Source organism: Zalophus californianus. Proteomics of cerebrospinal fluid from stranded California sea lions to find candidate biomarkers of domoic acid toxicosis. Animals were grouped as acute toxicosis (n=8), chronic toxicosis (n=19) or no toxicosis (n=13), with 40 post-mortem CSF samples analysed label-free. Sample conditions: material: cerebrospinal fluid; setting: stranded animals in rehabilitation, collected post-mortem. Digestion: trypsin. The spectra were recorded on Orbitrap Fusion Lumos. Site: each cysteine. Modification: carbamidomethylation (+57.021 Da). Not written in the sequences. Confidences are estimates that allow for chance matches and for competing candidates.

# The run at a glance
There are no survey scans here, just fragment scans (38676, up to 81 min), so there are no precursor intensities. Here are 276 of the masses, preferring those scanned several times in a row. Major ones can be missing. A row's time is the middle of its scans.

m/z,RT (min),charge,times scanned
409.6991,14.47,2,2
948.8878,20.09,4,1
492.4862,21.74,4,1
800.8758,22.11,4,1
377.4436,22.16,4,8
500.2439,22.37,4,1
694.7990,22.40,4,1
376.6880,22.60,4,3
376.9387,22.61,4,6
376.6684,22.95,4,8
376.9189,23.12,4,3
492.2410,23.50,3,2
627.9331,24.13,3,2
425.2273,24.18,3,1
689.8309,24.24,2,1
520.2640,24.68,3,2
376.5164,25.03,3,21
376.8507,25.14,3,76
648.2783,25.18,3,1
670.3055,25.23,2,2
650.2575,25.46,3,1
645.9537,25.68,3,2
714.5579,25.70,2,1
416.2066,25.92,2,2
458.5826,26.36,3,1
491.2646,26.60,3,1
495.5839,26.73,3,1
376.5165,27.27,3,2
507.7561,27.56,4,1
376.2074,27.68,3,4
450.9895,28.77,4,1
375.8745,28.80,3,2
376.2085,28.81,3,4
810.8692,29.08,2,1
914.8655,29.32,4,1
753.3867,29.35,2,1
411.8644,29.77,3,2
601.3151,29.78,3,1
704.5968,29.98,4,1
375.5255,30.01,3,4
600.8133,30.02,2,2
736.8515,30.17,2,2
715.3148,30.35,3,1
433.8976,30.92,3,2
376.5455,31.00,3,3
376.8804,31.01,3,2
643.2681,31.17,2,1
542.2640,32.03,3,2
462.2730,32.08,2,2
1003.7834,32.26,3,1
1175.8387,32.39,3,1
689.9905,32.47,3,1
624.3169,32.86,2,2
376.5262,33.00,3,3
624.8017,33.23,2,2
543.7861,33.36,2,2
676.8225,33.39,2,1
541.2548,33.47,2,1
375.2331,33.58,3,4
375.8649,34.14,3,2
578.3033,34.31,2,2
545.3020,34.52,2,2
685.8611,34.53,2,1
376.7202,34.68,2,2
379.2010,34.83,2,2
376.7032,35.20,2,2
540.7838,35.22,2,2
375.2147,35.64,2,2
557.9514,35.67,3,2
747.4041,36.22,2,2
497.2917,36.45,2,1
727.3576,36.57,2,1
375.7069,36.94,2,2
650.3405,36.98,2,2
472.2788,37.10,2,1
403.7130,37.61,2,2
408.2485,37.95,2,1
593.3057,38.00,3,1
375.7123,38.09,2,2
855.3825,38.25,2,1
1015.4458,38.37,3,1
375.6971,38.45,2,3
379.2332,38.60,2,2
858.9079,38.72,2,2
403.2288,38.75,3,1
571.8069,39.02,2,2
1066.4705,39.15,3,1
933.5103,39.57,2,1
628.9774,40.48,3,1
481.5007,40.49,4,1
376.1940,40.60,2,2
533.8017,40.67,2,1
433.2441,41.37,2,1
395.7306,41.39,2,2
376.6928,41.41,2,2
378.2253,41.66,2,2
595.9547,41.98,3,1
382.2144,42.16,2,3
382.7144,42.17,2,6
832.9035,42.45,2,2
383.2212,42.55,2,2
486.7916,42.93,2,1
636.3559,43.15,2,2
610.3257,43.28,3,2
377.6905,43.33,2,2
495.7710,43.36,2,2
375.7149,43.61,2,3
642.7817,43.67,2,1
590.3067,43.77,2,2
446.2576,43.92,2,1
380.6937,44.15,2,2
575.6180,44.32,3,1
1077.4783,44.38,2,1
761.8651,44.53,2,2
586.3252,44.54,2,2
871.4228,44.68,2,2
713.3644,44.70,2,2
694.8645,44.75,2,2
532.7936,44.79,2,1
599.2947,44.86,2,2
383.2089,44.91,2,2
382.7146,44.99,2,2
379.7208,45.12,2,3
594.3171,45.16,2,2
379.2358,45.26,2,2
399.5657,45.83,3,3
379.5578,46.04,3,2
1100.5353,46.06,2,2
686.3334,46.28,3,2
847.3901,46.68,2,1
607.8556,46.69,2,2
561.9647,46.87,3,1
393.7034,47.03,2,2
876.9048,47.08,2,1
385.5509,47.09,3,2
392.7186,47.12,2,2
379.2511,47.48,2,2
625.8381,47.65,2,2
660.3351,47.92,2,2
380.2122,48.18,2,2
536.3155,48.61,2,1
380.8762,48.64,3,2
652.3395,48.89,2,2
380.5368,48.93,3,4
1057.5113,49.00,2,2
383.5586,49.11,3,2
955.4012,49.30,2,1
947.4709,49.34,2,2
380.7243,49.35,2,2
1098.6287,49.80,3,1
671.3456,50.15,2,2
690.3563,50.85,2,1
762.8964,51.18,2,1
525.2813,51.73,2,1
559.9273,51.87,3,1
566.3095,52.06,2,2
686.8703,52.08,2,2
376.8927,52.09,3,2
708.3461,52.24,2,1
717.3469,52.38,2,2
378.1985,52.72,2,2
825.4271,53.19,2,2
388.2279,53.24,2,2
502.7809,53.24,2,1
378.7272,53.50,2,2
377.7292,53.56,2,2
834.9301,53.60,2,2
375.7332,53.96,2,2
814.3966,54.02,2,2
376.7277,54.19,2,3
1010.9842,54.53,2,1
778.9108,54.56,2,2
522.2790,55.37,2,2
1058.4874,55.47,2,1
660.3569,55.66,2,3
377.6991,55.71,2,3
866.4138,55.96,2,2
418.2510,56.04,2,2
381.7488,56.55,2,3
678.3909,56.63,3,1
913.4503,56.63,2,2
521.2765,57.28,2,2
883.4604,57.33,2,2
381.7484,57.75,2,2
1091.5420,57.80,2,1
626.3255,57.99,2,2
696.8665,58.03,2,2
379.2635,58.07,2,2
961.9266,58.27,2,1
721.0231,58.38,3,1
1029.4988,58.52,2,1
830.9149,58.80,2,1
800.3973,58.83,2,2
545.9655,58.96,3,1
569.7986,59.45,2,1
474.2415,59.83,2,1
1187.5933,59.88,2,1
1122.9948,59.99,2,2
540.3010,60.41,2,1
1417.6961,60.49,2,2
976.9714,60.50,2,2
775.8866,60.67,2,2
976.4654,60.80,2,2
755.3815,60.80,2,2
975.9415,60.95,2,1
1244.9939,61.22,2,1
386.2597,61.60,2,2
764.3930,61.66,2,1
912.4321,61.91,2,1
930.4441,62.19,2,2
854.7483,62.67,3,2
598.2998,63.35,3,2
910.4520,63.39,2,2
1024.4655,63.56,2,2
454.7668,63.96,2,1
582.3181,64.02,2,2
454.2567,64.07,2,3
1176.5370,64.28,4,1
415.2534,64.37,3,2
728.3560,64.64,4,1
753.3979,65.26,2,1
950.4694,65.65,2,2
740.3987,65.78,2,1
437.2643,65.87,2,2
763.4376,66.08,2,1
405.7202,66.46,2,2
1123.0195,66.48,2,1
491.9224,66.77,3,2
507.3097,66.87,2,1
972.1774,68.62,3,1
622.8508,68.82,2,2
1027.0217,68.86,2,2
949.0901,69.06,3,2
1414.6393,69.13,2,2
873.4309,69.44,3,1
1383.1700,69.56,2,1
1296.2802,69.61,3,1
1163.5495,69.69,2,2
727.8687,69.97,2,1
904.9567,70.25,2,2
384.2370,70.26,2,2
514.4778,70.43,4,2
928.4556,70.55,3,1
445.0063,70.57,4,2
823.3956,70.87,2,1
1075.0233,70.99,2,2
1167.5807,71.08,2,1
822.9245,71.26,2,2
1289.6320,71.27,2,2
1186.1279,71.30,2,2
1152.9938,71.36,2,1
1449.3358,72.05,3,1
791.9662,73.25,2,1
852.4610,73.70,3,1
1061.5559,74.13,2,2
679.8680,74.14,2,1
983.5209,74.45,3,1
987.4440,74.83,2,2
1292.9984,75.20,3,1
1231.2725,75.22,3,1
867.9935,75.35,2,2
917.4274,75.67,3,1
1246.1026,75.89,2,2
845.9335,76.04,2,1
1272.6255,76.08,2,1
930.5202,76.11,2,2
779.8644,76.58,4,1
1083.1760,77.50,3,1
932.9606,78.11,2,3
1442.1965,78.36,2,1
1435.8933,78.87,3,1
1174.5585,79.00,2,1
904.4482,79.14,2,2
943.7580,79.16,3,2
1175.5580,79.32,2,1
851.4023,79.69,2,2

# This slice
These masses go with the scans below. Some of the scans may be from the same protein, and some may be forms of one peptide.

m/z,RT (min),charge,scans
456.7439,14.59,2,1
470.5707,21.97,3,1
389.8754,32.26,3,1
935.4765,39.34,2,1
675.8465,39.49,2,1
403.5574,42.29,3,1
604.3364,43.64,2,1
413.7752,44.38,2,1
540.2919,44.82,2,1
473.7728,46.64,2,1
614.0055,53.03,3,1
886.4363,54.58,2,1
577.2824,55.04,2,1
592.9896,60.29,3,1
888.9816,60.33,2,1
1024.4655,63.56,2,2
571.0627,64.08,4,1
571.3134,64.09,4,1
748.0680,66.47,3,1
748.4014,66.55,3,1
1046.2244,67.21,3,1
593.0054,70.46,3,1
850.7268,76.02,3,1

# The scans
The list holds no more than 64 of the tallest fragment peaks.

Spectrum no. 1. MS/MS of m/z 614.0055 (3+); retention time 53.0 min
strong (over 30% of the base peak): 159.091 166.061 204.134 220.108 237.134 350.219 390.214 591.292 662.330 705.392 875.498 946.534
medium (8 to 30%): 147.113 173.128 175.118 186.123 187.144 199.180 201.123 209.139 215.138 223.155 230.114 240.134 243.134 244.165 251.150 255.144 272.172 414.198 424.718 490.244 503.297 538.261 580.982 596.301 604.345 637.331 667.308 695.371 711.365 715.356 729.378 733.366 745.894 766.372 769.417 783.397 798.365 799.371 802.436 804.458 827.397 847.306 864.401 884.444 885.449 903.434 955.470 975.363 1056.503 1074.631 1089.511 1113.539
Annotated peaks:
* 147.11 = y_1
* 204.13 = y_2
* 390.21 = y_3
* 503.30 = y_4
* 604.35 = y_5
* 705.39 = y_6
* 804.46 = y_7
* 875.50 = y_8
* 946.53 = y_9
* 1074.63 = y_10
* 695.37 = y_13^2
* 745.89 = y_14^2
* 802.44 = y_15^2
* 580.98 = y_16^3
* 237.13 = b_2
* 350.22 = b_3
* 637.33 = b_6
* 766.37 = b_7
* 186.12 = y_2-18
* 209.14 = a_2
* 173.13 = int(VT-28)
* 187.14 = int(LT-28)
* 201.12 = int(VT)
* 215.14 = int(LT)
* 223.16 = int(HL-28)
* 251.15 = int(HL)
* 159.09 = immonium W
Shortlist:
1. VHLTADEKAAVTTLWGK - 0.99
Source protein: Hemoglobin subunit beta (LOC113914336, A0A6J2BYC5) (or a close relative)

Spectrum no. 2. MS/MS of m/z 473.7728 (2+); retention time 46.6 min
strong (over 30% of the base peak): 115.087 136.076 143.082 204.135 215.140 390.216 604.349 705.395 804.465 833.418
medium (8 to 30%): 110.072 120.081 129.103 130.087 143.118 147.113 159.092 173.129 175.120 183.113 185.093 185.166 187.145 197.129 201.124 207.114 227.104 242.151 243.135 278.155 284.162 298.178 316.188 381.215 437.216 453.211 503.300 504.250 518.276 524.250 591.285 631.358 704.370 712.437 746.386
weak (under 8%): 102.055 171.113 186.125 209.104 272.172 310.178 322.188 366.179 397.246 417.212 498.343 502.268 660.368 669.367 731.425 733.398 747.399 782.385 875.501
Compared with scan 1, the neutral mass is about 893.46 Da lighter. The peaks in common include scan 1's y_1, y_2, y_3, y_4, y_5, y_6, y_7 and y_8.
Annotated peaks:
* 147.11 = y_1
* 204.14 = y_2
* 390.22 = y_3
* 503.30 = y_4
* 604.35 = y_5
* 705.40 = y_6
* 804.47 = y_7
* 875.50 = y_8
* 143.08 = b_2
* 242.15 = b_3
* 129.10 = y_1-18
* 130.09 = y_1-17
* 186.13 = y_2-18
* 115.09 = a_2
* 143.12 = int(AV-28)
* 171.11 = int(AV)
* 173.13 = int(VT-28)
* 183.11 = int(VT-18)
* 187.15 = int(TL-28)
* 197.13 = int(TL-18)
* 201.12 = int(VT)
* 215.14 = int(TL)
* 298.18 = int(TTL-18)
* 316.19 = int(TTL)
* 502.27 = int(TTLW)
* 159.09 = immonium W
Shortlist:
1. AAVTTLWGK - 0.99
Source protein: Hemoglobin subunit beta (LOC113914336, A0A6J2BYC5) (or a close relative)

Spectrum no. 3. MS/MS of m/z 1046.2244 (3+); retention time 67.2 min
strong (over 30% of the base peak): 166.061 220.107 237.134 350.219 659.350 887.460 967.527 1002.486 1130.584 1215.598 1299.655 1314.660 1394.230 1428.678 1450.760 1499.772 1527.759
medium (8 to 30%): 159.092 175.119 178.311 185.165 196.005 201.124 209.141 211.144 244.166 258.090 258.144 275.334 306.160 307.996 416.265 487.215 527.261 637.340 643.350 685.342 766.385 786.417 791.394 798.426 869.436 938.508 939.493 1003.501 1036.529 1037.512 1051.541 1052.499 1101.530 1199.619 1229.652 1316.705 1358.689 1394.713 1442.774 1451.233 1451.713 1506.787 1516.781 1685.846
Annotated peaks:
* 175.12 = y_1
* 416.27 = y_4
* 659.35 = y_7
* 887.46 = y_9
* 1002.49 = y_10
* 1215.60 = y_12
* 1314.66 = y_13
* 1442.77 = y_14
* 1499.77 = y_15
* 1685.85 = y_16
* 237.13 = b_2
* 350.22 = b_3
* 637.34 = b_6
* 766.39 = b_7
* 1036.53 = b_10
* 869.44 = y_9-18
* 209.14 = a_2
* 201.12 = int(VT)
* 258.14 = int(EK)
* 159.09 = immonium W
Shortlist:
1. VHLTADEKAAVTTLWGKVNVDEVGGEALGR as its M+1 isotope - 0.99
Source protein: Hemoglobin subunit beta (LOC113914336, A0A6J2BYC5) (or a close relative)

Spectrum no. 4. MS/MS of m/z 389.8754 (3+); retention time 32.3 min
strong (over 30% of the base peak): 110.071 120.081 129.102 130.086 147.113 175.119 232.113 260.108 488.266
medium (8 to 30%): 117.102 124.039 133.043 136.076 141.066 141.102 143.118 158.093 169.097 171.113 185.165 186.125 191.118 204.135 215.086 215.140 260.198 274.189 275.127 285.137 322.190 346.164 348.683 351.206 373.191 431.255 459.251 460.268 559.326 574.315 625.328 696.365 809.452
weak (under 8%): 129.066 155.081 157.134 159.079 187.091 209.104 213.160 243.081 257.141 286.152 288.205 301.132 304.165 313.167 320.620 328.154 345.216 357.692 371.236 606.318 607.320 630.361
Annotated peaks:
* 147.11 = y_1
* 204.14 = y_2
* 351.21 = y_3
* 488.27 = y_4
* 625.33 = y_5
* 313.17 = y_5^2
* 696.37 = y_6
* 348.68 = y_6^2
* 809.45 = y_7
* 260.11 = b_2
* 129.10 = y_1-18
* 130.09 = y_1-17
* 186.13 = y_2-18
* 232.11 = a_2
* 185.17 = int(VL-28)
* 209.10 = int(AH)
* 213.16 = int(VL)
* 257.14 = int(HF-28)
* 275.13 = int(HH)
* 285.14 = int(HF)
* 322.19 = int(LAH)
* 346.16 = int(AHH)
* 373.19 = int(CVL)
* 459.25 = int(LAHH)
* 110.07 = immonium H
* 120.08 = immonium F
* 133.04 = immonium C(cam)
Shortlist:
1. VCVLAHHFGK - 0.99
Source protein: Hemoglobin subunit beta (LOC113914336, A0A6J2BYC5) (or a close relative)

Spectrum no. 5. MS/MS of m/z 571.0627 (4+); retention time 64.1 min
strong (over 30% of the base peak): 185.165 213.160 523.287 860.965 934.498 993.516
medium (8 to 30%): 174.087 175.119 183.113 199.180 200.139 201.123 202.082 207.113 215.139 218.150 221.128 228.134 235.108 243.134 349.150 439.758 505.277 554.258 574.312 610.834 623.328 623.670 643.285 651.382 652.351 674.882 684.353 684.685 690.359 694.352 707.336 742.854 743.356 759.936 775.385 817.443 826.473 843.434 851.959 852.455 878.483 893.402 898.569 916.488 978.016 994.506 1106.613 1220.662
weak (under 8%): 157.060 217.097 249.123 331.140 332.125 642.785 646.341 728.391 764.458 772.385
Annotated peaks:
* 218.15 = y_2
* 183.11 = y_3^2
* 523.29 = y_5
* 651.38 = y_6
* 439.76 = y_8^2
* 1106.61 = y_10
* 1220.66 = y_11
* 610.83 = y_11^2
* 674.88 = y_12^2
* 759.94 = y_14^2
* 817.44 = y_15^2
* 860.97 = y_16^2
* 574.31 = y_16^3
* 934.50 = y_17^2
* 623.33 = y_17^3
* 978.02 = y_18^2
* 652.35 = y_18^3
* 690.36 = y_19^3
* 213.16 = b_2
* 200.14 = y_2-18
* 201.12 = y_2-17
* 505.28 = y_5-18
* 851.96 = y_16-18^2
* 852.46 = y_16-17^2
* 185.17 = a_2
* 174.09 = int(NS-28)
* 202.08 = int(NS)
* 207.11 = int(SF-28)
* 217.10 = int(SF-18)
* 221.13 = int(TF-28)
* 228.13 = int(LN)
* 235.11 = int(SF)
* 249.12 = int(TF)
* 331.14 = int(NSF-18)
* 349.15 = int(NSF)
Shortlist:
1. VLNSFSDGLKNLDNLKGTFAK - 0.99
Source protein: Hemoglobin subunit beta (LOC113914336, A0A6J2BYC5) (or a close relative)

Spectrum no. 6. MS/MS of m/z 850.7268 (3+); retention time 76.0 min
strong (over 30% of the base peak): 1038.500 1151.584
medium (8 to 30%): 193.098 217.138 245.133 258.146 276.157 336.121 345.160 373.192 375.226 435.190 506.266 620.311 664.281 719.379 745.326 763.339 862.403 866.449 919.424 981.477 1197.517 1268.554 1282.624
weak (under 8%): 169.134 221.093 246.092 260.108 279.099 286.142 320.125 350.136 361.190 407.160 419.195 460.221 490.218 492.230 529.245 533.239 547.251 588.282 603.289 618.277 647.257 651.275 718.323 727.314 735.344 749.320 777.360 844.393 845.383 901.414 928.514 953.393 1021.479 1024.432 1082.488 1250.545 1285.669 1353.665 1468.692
Annotated peaks:
* 276.16 = y_2
* 375.23 = y_3
* 506.27 = y_4
* 620.31 = y_5
* 719.38 = y_6
* 866.45 = y_7
* 981.48 = y_8
* 1038.50 = y_9
* 1151.58 = y_10
* 1282.62 = y_11
* 1353.67 = y_12
* 1468.69 = y_13
* 245.13 = b_2
* 373.19 = b_3
* 460.22 = b_4
* 763.34 = b_7
* 862.40 = b_8
* 919.42 = b_9
* 1082.49 = b_10
* 1197.52 = b_11
* 1268.55 = b_12
* 258.15 = y_2-18
* 603.29 = y_5-17
* 1021.48 = y_9-17
* 529.25 = b_5-18
* 745.33 = b_7-18
* 844.39 = b_8-18
* 845.38 = b_8-17
* 901.41 = b_9-18
* 1250.55 = b_12-18
* 217.14 = a_2
* 193.10 = int(GY-28)
* 221.09 = int(GY)
* 246.09 = int(NM)
* 260.11 = int(MQ)
* 279.10 = int(YD)
* 286.14 = int(EVG)
* 320.13 = int(GDF)
* 336.12 = int(GYD)
* 345.16 = int(VNM)
* 350.14 = int(YDA)
* 361.19 = int(FVN)
* 407.16 = int(GYDA)
* 419.20 = int(GDFV)
* 435.19 = int(VGYD)
* 492.23 = int(FVNM)
Shortlist:
1. IMQSSSEVGYDAMLGDFVNMVEK - 0.99
Source protein: 60 kDa heat shock protein, mitochondrial (HSPD1, A0A6J2CU05)

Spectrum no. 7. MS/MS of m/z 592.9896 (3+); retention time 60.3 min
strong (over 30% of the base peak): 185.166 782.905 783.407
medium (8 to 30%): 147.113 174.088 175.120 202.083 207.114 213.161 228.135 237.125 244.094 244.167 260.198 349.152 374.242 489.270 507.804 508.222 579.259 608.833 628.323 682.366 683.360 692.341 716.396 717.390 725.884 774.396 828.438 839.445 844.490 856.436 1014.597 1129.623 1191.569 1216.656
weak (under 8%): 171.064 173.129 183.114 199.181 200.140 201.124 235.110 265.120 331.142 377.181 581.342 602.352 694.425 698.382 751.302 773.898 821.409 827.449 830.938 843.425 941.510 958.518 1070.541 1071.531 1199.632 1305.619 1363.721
Against scan 5, this peptide measures about 504.27 Da lighter. The peaks in common include scan 5's b_2. Moved by the same mass, divided by the ion's charge: scan 5's y_6 to 147.11 (y_1 here), y_10 to 602.35 (y_5 here), y_11 to 716.40 (y_6 here), y_14^2 to 507.80 (y_9^2 here), y_16^2 to 608.83 (y_11^2 here).
Annotated peaks:
* 147.11 = y_1
* 260.20 = y_2
* 374.24 = y_3
* 489.27 = y_4
* 602.35 = y_5
* 716.40 = y_6
* 844.49 = y_7
* 1014.60 = y_9
* 507.80 = y_9^2
* 1129.62 = y_10
* 1216.66 = y_11
* 608.83 = y_11^2
* 1363.72 = y_12
* 682.37 = y_12^2
* 725.88 = y_13^2
* 782.91 = y_14^2
* 839.45 = y_15^2
* 213.16 = b_2
* 698.38 = y_6-18
* 1199.63 = y_11-17
* 773.90 = y_14-18^2
* 774.40 = y_14-17^2
* 830.94 = y_15-17^2
* 185.17 = a_2
* 174.09 = int(NS-28)
* 200.14 = int(LN-28)
* 202.08 = int(NS)
* 207.11 = int(SF-28)
* 228.14 = int(LN)
* 235.11 = int(SF)
* 331.14 = int(NSF-18)
* 349.15 = int(NSF)
* 783.41 = y_14^2 isotope
Shortlist:
1. VLNSFSDGLKNLDNLK - 0.99
Source protein: Hemoglobin subunit beta (LOC113914336, A0A6J2BYC5) (or a close relative)

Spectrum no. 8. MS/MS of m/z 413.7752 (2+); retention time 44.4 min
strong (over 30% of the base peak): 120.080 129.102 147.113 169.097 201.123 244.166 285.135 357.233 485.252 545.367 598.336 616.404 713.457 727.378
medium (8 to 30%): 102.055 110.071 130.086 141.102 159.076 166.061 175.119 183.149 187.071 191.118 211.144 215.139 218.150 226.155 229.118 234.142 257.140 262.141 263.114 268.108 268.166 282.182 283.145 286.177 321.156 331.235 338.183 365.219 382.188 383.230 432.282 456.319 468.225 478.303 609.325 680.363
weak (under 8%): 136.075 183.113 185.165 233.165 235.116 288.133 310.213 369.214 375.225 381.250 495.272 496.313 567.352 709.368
Annotated peaks:
* 147.11 = y_1
* 218.15 = y_2
* 331.24 = y_3
* 432.28 = y_4
* 545.37 = y_5
* 616.40 = y_6
* 713.46 = y_7
* 357.23 = y_7^2
* 211.14 = b_2
* 282.18 = b_3
* 496.31 = b_5
* 129.10 = y_1-18
* 130.09 = y_1-17
* 201.12 = y_2-17
* 478.30 = b_5-18
* 183.15 = a_2
* 268.17 = int(AIT-18)
* 286.18 = int(AIT)
* 383.23 = int(PAIT)
* 567.35 = int(PAITIA)
Shortlist:
1. IPAITIAK - 0.99
Source protein: 60 kDa heat shock protein, mitochondrial (HSPD1, A0A6J2CU05)

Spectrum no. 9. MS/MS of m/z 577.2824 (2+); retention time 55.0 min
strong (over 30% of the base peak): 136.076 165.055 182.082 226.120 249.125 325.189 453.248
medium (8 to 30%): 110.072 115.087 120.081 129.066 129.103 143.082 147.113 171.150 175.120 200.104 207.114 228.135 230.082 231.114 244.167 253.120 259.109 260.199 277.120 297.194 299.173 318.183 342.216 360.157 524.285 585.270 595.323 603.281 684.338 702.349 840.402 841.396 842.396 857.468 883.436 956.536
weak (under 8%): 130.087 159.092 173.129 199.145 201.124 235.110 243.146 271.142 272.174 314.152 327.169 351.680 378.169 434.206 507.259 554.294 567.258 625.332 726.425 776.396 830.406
Annotated peaks:
* 182.08 = y_1
* 253.12 = y_2
* 776.40 = y_7
* 277.12 = b_2
* 378.17 = b_3
* 603.28 = b_5
* 702.35 = b_6
* 830.41 = b_7
* 235.11 = y_2-18
* 434.21 = y_4-18
* 259.11 = b_2-18
* 360.16 = b_3-18
* 585.27 = b_5-18
* 684.34 = b_6-18
* 883.44 = b_8-18
* 249.13 = a_2
* 271.14 = int(QAA)
* 299.17 = int(VQA)
* 325.19 = int(PQV)
* 327.17 = int(TPQ)
* 453.25 = int(PQVQ)
* 524.29 = int(PQVQA)
* 595.32 = int(PQVQAA)
* 120.08 = immonium F
* 136.08 = immonium Y
Shortlist:
1. EFTPQVQAAY - 0.99
Source protein: Hemoglobin subunit beta (LOC113914336, A0A6J2BYC5) (or a close relative)

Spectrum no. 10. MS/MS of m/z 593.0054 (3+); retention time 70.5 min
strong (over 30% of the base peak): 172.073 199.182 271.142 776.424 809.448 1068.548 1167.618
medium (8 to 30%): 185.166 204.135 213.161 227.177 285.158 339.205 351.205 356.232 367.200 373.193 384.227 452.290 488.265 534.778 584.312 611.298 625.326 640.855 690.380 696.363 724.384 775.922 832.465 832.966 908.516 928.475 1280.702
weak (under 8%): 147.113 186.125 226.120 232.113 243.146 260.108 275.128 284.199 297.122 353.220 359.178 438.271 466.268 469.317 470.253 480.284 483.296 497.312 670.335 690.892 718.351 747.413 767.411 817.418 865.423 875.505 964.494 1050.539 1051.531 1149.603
Against scan 4, the neutral mass is about 609.39 Da heavier. Shared peaks include that scan's y_1, y_2, y_3, y_4, y_5, y_6 and y_7.
Annotated peaks:
* 147.11 = y_1
* 204.14 = y_2
* 351.21 = y_3
* 488.27 = y_4
* 625.33 = y_5
* 696.36 = y_6
* 809.45 = y_7
* 908.52 = y_8
* 1068.55 = y_9
* 534.78 = y_9^2
* 1167.62 = y_10
* 584.31 = y_10^2
* 1280.70 = y_11
* 640.86 = y_11^2
* 747.41 = y_13^2
* 775.92 = y_14^2
* 832.47 = y_15^2
* 227.18 = b_2
* 284.20 = b_3
* 497.31 = b_5
* 186.13 = y_2-18
* 470.25 = y_4-18
* 1051.53 = y_9-17
* 767.41 = y_14-17^2
* 480.28 = b_5-17
* 199.18 = a_2
* 469.32 = a_5
* 172.07 = int(GN)
* 185.17 = int(VL-28)
* 213.16 = int(VL)
* 232.11 = int(VC-28)
* 260.11 = int(VC)
* 271.14 = int(GNV)
* 275.13 = int(HH)
* 285.16 = int(LGN)
* 359.18 = int(VCV)
* 373.19 = int(LVC)
* 384.23 = int(LGNV)
* 776.42 = y_14^2 isotope
* 832.97 = y_15^2 isotope
Shortlist:
1. LLGNVLVCVLAHHFGK - 0.99
Source protein: Hemoglobin subunit beta (LOC113914336, A0A6J2BYC5) (or a close relative)

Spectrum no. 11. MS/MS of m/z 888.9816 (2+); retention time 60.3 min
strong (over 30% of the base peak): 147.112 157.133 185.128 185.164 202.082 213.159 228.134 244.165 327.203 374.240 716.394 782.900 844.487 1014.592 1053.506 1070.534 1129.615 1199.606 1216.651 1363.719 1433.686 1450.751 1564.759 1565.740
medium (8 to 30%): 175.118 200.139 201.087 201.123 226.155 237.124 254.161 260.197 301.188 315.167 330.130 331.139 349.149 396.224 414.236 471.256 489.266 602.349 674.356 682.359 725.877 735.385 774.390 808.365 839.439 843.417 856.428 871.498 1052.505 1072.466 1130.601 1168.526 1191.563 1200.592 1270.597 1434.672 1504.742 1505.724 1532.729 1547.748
The same neutral mass as scan 7, in a different charge state and at about the same time. Shared peaks include scan 7's y_9, y_10, y_11, y_12, y_12^2, y_13^2, y_14^2 and y_15^2.
Annotated peaks:
* 147.11 = y_1
* 260.20 = y_2
* 374.24 = y_3
* 489.27 = y_4
* 602.35 = y_5
* 716.39 = y_6
* 844.49 = y_7
* 1014.59 = y_9
* 1129.62 = y_10
* 1216.65 = y_11
* 1363.72 = y_12
* 682.36 = y_12^2
* 1450.75 = y_13
* 725.88 = y_13^2
* 782.90 = y_14^2
* 839.44 = y_15^2
* 213.16 = b_2
* 327.20 = b_3
* 414.24 = b_4
* 471.26 = y_4-18
* 774.39 = y_14-17^2
* 396.22 = b_4-18
* 185.16 = a_2
* 200.14 = int(LN-28)
* 202.08 = int(NS)
* 228.13 = int(LN)
* 315.17 = int(LNS)
* 331.14 = int(NSF-18)
* 349.15 = int(NSF)
Shortlist:
1. VLNSFSDGLKNLDNLK - 0.99
Source protein: Hemoglobin subunit beta (LOC113914336, A0A6J2BYC5) (or a close relative)

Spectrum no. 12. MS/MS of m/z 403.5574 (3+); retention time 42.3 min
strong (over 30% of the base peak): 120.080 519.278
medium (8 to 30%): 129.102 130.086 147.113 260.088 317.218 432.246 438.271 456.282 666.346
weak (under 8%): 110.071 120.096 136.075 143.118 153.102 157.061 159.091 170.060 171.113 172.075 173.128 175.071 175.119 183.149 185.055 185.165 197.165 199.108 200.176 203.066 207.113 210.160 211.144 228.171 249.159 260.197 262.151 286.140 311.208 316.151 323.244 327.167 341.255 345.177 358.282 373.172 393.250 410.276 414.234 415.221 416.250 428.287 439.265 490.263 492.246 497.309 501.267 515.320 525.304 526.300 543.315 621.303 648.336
Annotated peaks:
* 147.11 = y_1
* 260.20 = y_2
* 317.22 = y_3
* 432.25 = y_4
* 519.28 = y_5
* 666.35 = y_6
* 228.17 = b_2
* 341.26 = b_3
* 456.28 = b_4
* 543.32 = b_5
* 129.10 = y_1-18
* 130.09 = y_1-17
* 414.23 = y_4-18
* 415.22 = y_4-17
* 501.27 = y_5-18
* 648.34 = y_6-18
* 210.16 = b_2-18
* 211.14 = b_2-17
* 323.24 = b_3-18
* 438.27 = b_4-18
* 525.30 = b_5-18
* 200.18 = a_2
* 428.29 = a_4
* 515.32 = a_5
* 143.12 = int(GL-28)
* 171.11 = int(GL)
* 175.07 = int(N(deam)S-28)
* 185.06 = int(N(deam)S-18)
* 203.07 = int(N(deam)S)
* 260.09 = int(SDG)
* 286.14 = int(DGL)
* 316.15 = int(LN(deam)S)
* 373.17 = int(SDGL)
* 120.08 = immonium F
Shortlist:
1. KVLN(deam)SFSDGLK - 0.99
Source protein: Hemoglobin subunit beta (LOC113914336, A0A6J2BYC5) (or a close relative)

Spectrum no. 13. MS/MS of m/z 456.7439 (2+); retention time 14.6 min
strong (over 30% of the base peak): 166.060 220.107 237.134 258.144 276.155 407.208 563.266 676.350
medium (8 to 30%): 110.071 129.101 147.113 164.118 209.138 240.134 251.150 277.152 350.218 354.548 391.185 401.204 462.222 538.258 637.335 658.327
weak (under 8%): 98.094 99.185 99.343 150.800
Against scan 1, this peptide measures about 927.52 Da lighter. Recurring here: that scan's b_2, b_3, b_6 and y_1.
Annotated peaks:
* 147.11 = y_1
* 276.16 = y_2
* 391.19 = y_3
* 462.22 = y_4
* 563.27 = y_5
* 676.35 = y_6
* 407.21 = y_7^2
* 237.13 = b_2
* 350.22 = b_3
* 637.34 = b_6
* 129.10 = y_1-18
* 258.14 = y_2-18
* 209.14 = a_2
* 251.15 = int(HL)
* 401.20 = int(LTAD)
* 110.07 = immonium H
Shortlist:
1. VHLTADEK - 0.99
Source protein: Hemoglobin subunit beta (LOC113914336, A0A6J2BYC5) (or a close relative)

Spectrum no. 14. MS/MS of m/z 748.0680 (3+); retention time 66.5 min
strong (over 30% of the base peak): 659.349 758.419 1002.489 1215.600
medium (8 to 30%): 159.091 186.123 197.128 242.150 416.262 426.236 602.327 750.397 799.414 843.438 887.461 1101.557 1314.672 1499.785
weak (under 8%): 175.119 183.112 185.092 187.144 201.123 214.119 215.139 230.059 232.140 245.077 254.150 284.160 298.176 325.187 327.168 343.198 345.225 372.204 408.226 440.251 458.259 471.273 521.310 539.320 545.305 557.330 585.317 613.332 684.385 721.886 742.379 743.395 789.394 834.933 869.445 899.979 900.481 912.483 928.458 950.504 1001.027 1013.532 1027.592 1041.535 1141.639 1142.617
Annotated peaks:
* 175.12 = y_1
* 232.14 = y_2
* 345.23 = y_3
* 416.26 = y_4
* 545.31 = y_5
* 602.33 = y_6
* 659.35 = y_7
* 758.42 = y_8
* 887.46 = y_9
* 1002.49 = y_10
* 1101.56 = y_11
* 1215.60 = y_12
* 1314.67 = y_13
* 721.89 = y_14^2
* 1499.79 = y_15
* 750.40 = y_15^2
* 843.44 = y_16^2
* 899.98 = y_17^2
* 950.50 = y_18^2
* 1001.03 = y_19^2
* 242.15 = b_3
* 343.20 = b_4
* 557.33 = b_6
* 1027.59 = b_10
* 1141.64 = b_11
* 869.45 = y_9-18
* 325.19 = b_4-18
* 426.24 = b_5-18
* 539.32 = b_6-18
* 183.11 = int(VT-18)
* 186.12 = int(GK)
* 187.14 = int(TL-28)
* 197.13 = int(TL-18)
* 201.12 = int(VT)
* 214.12 = int(VN)
* 215.14 = int(TL)
* 245.08 = int(DE)
* 372.20 = int(WGK)
* 471.27 = int(WGKV)
* 159.09 = immonium W
* 900.48 = y_17^2 isotope
Shortlist:
1. AAVTTLWGKVNVDEVGGEALGR - 0.99
Source protein: Hemoglobin subunit beta (LOC113914336, A0A6J2BYC5) (or a close relative)

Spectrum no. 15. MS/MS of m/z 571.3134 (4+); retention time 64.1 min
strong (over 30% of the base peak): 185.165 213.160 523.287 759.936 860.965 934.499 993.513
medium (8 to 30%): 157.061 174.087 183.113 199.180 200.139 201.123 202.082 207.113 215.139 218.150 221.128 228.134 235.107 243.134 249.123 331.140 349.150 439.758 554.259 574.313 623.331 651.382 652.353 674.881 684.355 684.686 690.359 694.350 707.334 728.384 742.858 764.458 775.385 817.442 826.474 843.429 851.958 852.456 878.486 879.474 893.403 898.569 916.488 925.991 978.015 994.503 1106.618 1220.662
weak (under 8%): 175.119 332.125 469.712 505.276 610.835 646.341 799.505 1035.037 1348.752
Annotated peaks:
* 218.15 = y_2
* 183.11 = y_3^2
* 523.29 = y_5
* 651.38 = y_6
* 439.76 = y_8^2
* 1106.62 = y_10
* 1220.66 = y_11
* 610.84 = y_11^2
* 1348.75 = y_12
* 674.88 = y_12^2
* 759.94 = y_14^2
* 817.44 = y_15^2
* 860.97 = y_16^2
* 574.31 = y_16^3
* 934.50 = y_17^2
* 623.33 = y_17^3
* 978.02 = y_18^2
* 1035.04 = y_19^2
* 690.36 = y_19^3
* 213.16 = b_2
* 200.14 = y_2-18
* 201.12 = y_2-17
* 505.28 = y_5-18
* 851.96 = y_16-18^2
* 852.46 = y_16-17^2
* 925.99 = y_17-17^2
* 185.17 = a_2
* 174.09 = int(NS-28)
* 202.08 = int(NS)
* 207.11 = int(SF-28)
* 221.13 = int(TF-28)
* 228.13 = int(LN)
* 235.11 = int(SF)
* 249.12 = int(TF)
* 331.14 = int(NSF-18)
* 349.15 = int(NSF)
Shortlist:
1. VLNSFSDGLKNLDNLKGTFAK as its M+1 isotope - 0.99
Source protein: Hemoglobin subunit beta (LOC113914336, A0A6J2BYC5) (or a close relative)

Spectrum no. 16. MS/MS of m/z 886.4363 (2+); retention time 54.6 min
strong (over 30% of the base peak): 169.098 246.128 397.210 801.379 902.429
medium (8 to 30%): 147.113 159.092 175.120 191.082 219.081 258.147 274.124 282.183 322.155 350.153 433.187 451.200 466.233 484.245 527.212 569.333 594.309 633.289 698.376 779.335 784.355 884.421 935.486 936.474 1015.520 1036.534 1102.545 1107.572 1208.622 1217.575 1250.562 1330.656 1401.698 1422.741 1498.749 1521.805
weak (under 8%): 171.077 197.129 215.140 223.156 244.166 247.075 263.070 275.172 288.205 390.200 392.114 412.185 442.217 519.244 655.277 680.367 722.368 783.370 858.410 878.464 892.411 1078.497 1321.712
Annotated peaks:
* 147.11 = y_1
* 275.17 = y_2
* 390.20 = y_3
* 519.24 = y_4
* 633.29 = y_5
* 801.38 = y_7
* 902.43 = y_8
* 1015.52 = y_9
* 1102.55 = y_10
* 1217.58 = y_11
* 1330.66 = y_12
* 1401.70 = y_13
* 1498.75 = y_14
* 274.12 = b_2
* 442.22 = b_4
* 258.15 = y_2-17
* 783.37 = y_7-18
* 784.36 = y_7-17
* 884.42 = y_8-18
* 246.13 = a_2
* 169.10 = int(PA)
* 197.13 = int(IT-18)
* 215.14 = int(IT)
* 282.18 = int(IPA)
* 397.21 = int(PALD)
* 412.19 = int(PANE)
* 484.25 = int(PALDS)
* 527.21 = int(PANED)
* 655.28 = int(PANEDQ)
Shortlist:
1. CIPALDSITPANEDQK - 0.99
Source protein: 60 kDa heat shock protein, mitochondrial (HSPD1, A0A6J2CU05)

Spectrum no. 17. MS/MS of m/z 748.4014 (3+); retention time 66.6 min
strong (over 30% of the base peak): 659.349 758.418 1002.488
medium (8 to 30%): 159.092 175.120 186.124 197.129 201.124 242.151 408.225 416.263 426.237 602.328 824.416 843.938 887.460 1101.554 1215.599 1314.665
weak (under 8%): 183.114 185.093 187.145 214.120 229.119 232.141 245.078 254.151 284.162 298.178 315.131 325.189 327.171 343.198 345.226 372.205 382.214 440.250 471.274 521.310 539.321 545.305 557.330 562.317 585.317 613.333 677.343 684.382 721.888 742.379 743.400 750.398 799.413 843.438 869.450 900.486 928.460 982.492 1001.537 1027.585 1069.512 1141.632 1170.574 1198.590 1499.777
Annotated peaks:
* 175.12 = y_1
* 232.14 = y_2
* 345.23 = y_3
* 416.26 = y_4
* 545.31 = y_5
* 602.33 = y_6
* 659.35 = y_7
* 758.42 = y_8
* 887.46 = y_9
* 1002.49 = y_10
* 1101.55 = y_11
* 1215.60 = y_12
* 1314.67 = y_13
* 721.89 = y_14^2
* 1499.78 = y_15
* 750.40 = y_15^2
* 843.44 = y_16^2
* 242.15 = b_3
* 343.20 = b_4
* 557.33 = b_6
* 1027.59 = b_10
* 1141.63 = b_11
* 869.45 = y_9-18
* 325.19 = b_4-18
* 426.24 = b_5-18
* 539.32 = b_6-18
* 562.32 = b_11-18^2
* 183.11 = int(VT-18)
* 186.12 = int(GK)
* 201.12 = int(VT)
* 214.12 = int(VN)
* 229.12 = int(EV)
* 245.08 = int(DE)
* 315.13 = int(GGEA)
* 372.21 = int(WGK)
* 471.27 = int(WGKV)
* 159.09 = immonium W
* 843.94 = y_16^2 isotope
Shortlist:
1. AAVTTLWGKVNVDEVGGEALGR as its M+1 isotope - 0.99
Source protein: Hemoglobin subunit beta (LOC113914336, A0A6J2BYC5) (or a close relative)

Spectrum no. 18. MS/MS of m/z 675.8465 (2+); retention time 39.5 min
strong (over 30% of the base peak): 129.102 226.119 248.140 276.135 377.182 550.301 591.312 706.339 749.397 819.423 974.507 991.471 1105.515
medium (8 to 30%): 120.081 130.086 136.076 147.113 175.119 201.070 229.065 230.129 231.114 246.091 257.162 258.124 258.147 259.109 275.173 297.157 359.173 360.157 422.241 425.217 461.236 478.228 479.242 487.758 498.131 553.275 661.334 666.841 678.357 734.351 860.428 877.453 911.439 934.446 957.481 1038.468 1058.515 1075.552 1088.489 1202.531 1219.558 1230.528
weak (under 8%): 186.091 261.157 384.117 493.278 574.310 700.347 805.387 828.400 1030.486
Annotated peaks:
* 147.11 = y_1
* 275.17 = y_2
* 422.24 = y_3
* 493.28 = y_4
* 550.30 = y_5
* 678.36 = y_6
* 749.40 = y_7
* 877.45 = y_8
* 974.51 = y_9
* 487.76 = y_9^2
* 1075.55 = y_10
* 276.14 = b_2
* 377.18 = b_3
* 129.10 = y_1-18
* 130.09 = y_1-17
* 257.16 = y_2-18
* 258.15 = y_2-17
* 661.33 = y_6-17
* 860.43 = y_8-17
* 957.48 = y_9-17
* 479.24 = y_9-17^2
* 258.12 = b_2-18
* 259.11 = b_2-17
* 359.17 = b_3-18
* 360.16 = b_3-17
* 911.44 = b_9-18
* 1058.52 = b_10-18
* 248.14 = a_2
* 666.84 = precursor-18^2
* 226.12 = int(PQ)
* 297.16 = int(PQA)
* 425.22 = int(PQAQ)
* 553.28 = int(PQAQGA)
* 120.08 = immonium F
Shortlist:
1. QFTPQAQGAFQK - 0.99
Source protein: a variant or close relative of Hemoglobin subunit beta (LOC113914336, A0A6J2BYC5)
Likely also present: MNNGDIDLTSDR (2+), giving y_1 175.12, b_2 246.09, y_4 478.23, y_5 591.31, y_6 706.34, y_7 819.42, y_8 934.45, y_9 991.47, y_10 1105.52, y_11 1219.56

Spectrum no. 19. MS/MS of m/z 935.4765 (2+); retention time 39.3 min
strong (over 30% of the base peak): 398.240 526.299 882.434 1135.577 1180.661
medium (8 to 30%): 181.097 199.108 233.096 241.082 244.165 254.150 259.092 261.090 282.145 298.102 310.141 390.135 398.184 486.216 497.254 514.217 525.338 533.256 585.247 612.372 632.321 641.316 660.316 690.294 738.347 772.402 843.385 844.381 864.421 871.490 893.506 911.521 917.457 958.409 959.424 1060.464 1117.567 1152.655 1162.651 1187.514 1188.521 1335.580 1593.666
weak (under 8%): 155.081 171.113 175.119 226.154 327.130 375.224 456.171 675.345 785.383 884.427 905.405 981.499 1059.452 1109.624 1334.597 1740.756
Annotated peaks:
* 690.29 = y_7
* 959.42 = y_10
* 1060.46 = y_11
* 226.15 = b_2
* 525.34 = b_5
* 612.37 = b_6
* 911.52 = b_9
* 1109.62 = b_11
* 1180.66 = b_12
* 844.38 = y_9-18
* 893.51 = b_9-18
* 1162.65 = b_12-18
* 1152.66 = a_12
* 514.22 = int(PTEGE)
Shortlist:
1. KPVTVSPTTPTAPTEGEAS - 0.90
Source protein: Dynein light intermediate chain (DYNC1LI1, A0A6J2C4R9)

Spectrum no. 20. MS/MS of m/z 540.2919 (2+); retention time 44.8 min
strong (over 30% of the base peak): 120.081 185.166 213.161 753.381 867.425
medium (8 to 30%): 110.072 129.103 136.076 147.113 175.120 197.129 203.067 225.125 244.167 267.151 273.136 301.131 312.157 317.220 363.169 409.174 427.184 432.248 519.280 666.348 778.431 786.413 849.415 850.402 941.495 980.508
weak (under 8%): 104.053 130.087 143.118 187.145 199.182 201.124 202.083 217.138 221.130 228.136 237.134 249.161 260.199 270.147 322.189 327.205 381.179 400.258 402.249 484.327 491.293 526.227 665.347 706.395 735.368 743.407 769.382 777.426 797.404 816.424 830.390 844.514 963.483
Relative to scan 7, this peptide measures about 697.38 Da lighter. The peaks in common include scan 7's b_2, y_1 and y_2. Moved by the same mass: scan 7's y_9 to 317.22 (y_3 here), y_10 to 432.25 (y_4 here), y_11 to 519.28 (y_5 here), y_12 to 666.35 (y_6 here).
Annotated peaks:
* 147.11 = y_1
* 260.20 = y_2
* 317.22 = y_3
* 432.25 = y_4
* 519.28 = y_5
* 666.35 = y_6
* 753.38 = y_7
* 867.43 = y_8
* 980.51 = y_9
* 213.16 = b_2
* 327.21 = b_3
* 129.10 = y_1-18
* 130.09 = y_1-17
* 735.37 = y_7-18
* 849.42 = y_8-18
* 850.40 = y_8-17
* 963.48 = y_9-17
* 185.17 = a_2
* 202.08 = int(NS)
* 203.07 = int(SD)
* 228.14 = int(LN)
* 120.08 = immonium F
Shortlist:
1. VLNSFSDGLK - 0.99
Source protein: Hemoglobin subunit beta (LOC113914336, A0A6J2BYC5) (or a close relative)

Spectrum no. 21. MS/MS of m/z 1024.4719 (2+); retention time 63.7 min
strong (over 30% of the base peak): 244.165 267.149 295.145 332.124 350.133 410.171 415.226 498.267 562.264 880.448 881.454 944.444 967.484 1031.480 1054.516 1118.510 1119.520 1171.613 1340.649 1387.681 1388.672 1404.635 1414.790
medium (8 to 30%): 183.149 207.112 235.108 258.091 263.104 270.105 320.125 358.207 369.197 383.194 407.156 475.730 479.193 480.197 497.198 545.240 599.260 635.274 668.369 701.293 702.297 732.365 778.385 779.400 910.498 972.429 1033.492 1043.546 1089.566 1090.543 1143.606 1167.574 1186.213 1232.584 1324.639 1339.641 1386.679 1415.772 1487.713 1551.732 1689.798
Annotated peaks: none made
Shortlist: unknown

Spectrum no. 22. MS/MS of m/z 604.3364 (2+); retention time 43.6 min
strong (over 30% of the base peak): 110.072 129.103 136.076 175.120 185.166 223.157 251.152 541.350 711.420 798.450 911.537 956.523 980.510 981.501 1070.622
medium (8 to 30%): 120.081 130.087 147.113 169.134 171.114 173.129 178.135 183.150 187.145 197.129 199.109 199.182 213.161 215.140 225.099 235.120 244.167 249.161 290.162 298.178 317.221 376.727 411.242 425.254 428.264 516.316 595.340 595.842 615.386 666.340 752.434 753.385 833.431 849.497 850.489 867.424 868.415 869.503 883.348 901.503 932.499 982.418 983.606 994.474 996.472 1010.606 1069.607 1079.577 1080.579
Against scan 20, this peptide measures about 128.09 Da heavier. Shared peaks include scan 20's y_1, y_3, y_7, y_8 and y_9.
Annotated peaks:
* 147.11 = y_1
* 317.22 = y_3
* 753.39 = y_7
* 867.42 = y_8
* 980.51 = y_9
* 1079.58 = y_10
* 129.10 = y_1-18
* 130.09 = y_1-17
* 595.34 = precursor-18^2
* 120.08 = immonium F
* 595.84 = precursor-18^2 isotope
Shortlist:
1. KVLNSFSDGLK - 0.90
Source protein: Hemoglobin subunit beta (LOC113914336, A0A6J2BYC5) (or a close relative)

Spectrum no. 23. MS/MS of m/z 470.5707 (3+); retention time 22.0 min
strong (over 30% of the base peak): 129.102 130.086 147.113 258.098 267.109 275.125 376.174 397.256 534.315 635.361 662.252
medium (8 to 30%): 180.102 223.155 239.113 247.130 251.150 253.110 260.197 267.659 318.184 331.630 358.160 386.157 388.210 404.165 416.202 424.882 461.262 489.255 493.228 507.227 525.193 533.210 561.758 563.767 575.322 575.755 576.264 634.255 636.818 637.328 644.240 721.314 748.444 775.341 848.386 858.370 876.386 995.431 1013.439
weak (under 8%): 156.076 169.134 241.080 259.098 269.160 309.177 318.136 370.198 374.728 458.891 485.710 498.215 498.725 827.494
Annotated peaks:
* 147.11 = y_1
* 260.20 = y_2
* 397.26 = y_3
* 534.32 = y_4
* 267.66 = y_4^2
* 635.36 = y_5
* 318.18 = y_5^2
* 748.44 = y_6
* 374.73 = y_6^2
* 636.82 = y_10^2
* 424.88 = y_10^3
* 275.13 = b_2
* 404.17 = b_3
* 533.21 = b_4
* 267.11 = b_4^2
* 662.25 = b_5
* 331.63 = b_5^2
* 775.34 = b_6
* 876.39 = b_7
* 1013.44 = b_8
* 507.23 = b_8^2
* 575.76 = b_9^2
* 129.10 = y_1-18
* 130.09 = y_1-17
* 309.18 = y_5-18^2
* 386.16 = b_3-18
* 644.24 = b_5-18
* 858.37 = b_7-18
* 995.43 = b_8-18
* 498.22 = b_8-18^2
* 247.13 = a_2
* 376.17 = a_3
* 634.26 = a_5
* 848.39 = a_7
* 223.16 = int(HI-28)
* 239.11 = int(TH)
* 251.15 = int(HI)
* 388.21 = int(HHI)
* 489.26 = int(ITHH)
* 525.19 = int(HEEE)
Shortlist:
1. HHEEEITHHIK - 0.99
Source protein: ATPase inhibitor, mitochondrial (LOC113936229, A0A6P9FGA6)

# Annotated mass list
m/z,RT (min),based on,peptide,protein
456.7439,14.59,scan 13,VHLTADEK,Hemoglobin subunit beta (A0A6J2BYC5) (or a close relative)
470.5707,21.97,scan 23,HHEEEITHHIK,"ATPase inhibitor, mitochondrial (A0A6P9FGA6)"
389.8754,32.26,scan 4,VCVLAHHFGK,Hemoglobin subunit beta (A0A6J2BYC5) (or a close relative)
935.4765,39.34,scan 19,KPVTVSPTTPTAPTEGEAS,DYNC1LI1
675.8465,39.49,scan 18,QFTPQAQGAFQK,a variant or close relative of Hemoglobin subunit beta (A0A6J2BYC5)
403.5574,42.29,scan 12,KVLN(deam)SFSDGLK,Hemoglobin subunit beta (A0A6J2BYC5) (or a close relative)
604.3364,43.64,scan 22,KVLNSFSDGLK,Hemoglobin subunit beta (A0A6J2BYC5) (or a close relative)
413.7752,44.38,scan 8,IPAITIAK,HSPD1
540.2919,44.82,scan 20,VLNSFSDGLK,Hemoglobin subunit beta (A0A6J2BYC5) (or a close relative)
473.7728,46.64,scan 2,AAVTTLWGK,Hemoglobin subunit beta (A0A6J2BYC5) (or a close relative)
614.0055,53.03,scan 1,VHLTADEKAAVTTLWGK,Hemoglobin subunit beta (A0A6J2BYC5) (or a close relative)
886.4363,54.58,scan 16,CIPALDSITPANEDQK,HSPD1
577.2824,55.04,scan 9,EFTPQVQAAY,Hemoglobin subunit beta (A0A6J2BYC5) (or a close relative)
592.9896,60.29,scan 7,VLNSFSDGLKNLDNLK,Hemoglobin subunit beta (A0A6J2BYC5) (or a close relative)
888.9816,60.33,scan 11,VLNSFSDGLKNLDNLK,Hemoglobin subunit beta (A0A6J2BYC5) (or a close relative)
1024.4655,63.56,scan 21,unknown,-
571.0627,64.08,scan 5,VLNSFSDGLKNLDNLKGTFAK,Hemoglobin subunit beta (A0A6J2BYC5) (or a close relative)
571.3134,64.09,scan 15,VLNSFSDGLKNLDNLKGTFAK as its M+1 isotope,Hemoglobin subunit beta (A0A6J2BYC5) (or a close relative)
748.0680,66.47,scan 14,AAVTTLWGKVNVDEVGGEALGR,Hemoglobin subunit beta (A0A6J2BYC5) (or a close relative)
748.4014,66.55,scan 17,AAVTTLWGKVNVDEVGGEALGR as its M+1 isotope,Hemoglobin subunit beta (A0A6J2BYC5) (or a close relative)
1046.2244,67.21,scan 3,VHLTADEKAAVTTLWGKVNVDEVGGEALGR as its M+1 isotope,Hemoglobin subunit beta (A0A6J2BYC5) (or a close relative)
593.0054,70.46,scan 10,LLGNVLVCVLAHHFGK,Hemoglobin subunit beta (A0A6J2BYC5) (or a close relative)
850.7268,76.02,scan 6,IMQSSSEVGYDAMLGDFVNMVEK,HSPD1

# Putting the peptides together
- Scans 1, 2, 3, 4, 5, 7, 9, 10, 11, 12, 13, 14, 15, 17, 18, 20 and 22: 13 peptides of Hemoglobin subunit beta (LOC113914336, A0A6J2BYC5) or of its close relatives.
- Scans 6, 8 and 16: 3 peptides of 60 kDa heat shock protein, mitochondrial (HSPD1, A0A6J2CU05). These scans cover residues 447-462, 474-481 and 494-516 of its 573 residues.